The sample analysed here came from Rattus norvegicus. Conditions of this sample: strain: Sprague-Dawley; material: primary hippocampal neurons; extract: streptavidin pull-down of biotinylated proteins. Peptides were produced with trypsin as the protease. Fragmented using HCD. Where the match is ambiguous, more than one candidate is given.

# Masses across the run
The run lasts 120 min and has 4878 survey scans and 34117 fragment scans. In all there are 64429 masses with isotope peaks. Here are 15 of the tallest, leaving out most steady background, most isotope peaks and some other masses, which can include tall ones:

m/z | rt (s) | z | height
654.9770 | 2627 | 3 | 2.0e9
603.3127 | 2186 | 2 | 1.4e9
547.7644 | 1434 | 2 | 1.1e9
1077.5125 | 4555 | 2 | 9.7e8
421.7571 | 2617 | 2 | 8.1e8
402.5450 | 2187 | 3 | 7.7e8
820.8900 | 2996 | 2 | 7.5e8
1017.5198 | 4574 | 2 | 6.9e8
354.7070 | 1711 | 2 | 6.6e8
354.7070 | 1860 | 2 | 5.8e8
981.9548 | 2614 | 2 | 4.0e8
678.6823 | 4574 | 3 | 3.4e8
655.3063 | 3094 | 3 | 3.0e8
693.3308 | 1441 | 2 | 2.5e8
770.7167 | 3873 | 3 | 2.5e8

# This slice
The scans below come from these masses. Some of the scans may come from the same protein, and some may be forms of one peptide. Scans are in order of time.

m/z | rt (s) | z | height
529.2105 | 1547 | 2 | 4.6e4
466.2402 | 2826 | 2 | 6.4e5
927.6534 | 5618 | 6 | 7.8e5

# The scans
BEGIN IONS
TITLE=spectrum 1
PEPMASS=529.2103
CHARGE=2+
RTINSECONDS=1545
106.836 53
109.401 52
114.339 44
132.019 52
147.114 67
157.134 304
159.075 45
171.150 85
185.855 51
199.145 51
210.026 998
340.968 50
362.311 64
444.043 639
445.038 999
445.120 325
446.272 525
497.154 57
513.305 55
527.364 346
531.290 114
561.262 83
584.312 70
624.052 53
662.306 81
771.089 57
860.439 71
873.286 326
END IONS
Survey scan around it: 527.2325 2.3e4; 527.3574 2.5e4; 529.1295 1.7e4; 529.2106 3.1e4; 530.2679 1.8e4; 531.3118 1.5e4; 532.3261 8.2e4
Matched peaks: nothing assigned
Ranked matches: unidentified

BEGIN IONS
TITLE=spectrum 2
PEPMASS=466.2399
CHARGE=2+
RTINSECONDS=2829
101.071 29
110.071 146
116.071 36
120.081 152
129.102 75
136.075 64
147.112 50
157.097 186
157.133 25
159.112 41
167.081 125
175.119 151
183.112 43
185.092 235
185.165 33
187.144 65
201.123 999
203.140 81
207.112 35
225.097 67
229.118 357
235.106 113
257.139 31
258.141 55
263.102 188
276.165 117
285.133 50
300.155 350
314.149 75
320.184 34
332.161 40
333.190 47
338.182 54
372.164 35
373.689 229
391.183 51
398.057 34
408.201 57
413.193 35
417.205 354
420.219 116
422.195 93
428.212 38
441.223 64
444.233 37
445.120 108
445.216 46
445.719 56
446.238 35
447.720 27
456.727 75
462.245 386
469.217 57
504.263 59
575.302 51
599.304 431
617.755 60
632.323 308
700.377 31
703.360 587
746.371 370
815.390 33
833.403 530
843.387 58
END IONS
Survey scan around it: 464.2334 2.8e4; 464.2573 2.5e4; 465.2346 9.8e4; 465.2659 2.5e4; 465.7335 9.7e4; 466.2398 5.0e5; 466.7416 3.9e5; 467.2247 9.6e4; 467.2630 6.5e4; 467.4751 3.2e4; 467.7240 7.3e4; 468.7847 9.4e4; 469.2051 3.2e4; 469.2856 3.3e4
Matched peaks:
m/z 129.102: y1-H2O+
m/z 147.112: y1+
m/z 201.123: a2+
m/z 229.118: b2+
m/z 258.141: y2-H2O+
m/z 300.155: b3+
m/z 391.183: y3+
m/z 428.212: b5+
m/z 504.263: y4+
m/z 575.302: y5+
m/z 632.323: y6+
m/z 703.360: y7+
Ranked matches: {"DLAGALDEK": "99%"}

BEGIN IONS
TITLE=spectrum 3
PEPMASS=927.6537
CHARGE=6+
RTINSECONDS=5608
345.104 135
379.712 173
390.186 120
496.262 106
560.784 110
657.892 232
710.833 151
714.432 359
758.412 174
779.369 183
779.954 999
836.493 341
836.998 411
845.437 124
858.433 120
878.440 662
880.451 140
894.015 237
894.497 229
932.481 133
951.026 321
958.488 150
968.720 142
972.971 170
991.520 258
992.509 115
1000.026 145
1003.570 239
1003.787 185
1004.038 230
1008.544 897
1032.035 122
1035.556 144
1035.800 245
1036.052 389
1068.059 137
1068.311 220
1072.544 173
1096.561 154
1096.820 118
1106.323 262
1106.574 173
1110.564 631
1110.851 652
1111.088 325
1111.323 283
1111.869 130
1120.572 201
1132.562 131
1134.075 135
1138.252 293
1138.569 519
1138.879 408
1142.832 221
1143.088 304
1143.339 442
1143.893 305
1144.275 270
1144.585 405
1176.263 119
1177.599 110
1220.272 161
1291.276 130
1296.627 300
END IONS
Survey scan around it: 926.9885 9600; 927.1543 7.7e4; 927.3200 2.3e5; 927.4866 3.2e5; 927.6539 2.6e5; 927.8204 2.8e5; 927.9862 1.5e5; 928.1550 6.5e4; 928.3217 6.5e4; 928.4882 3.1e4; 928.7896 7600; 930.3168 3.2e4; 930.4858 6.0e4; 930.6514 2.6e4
Matched peaks: nothing assigned
Ranked matches: no confident match

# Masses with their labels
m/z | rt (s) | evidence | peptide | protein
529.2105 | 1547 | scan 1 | unassigned | -
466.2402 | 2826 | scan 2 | DLAGALDEK | Arl8a
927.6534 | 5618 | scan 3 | unassigned | -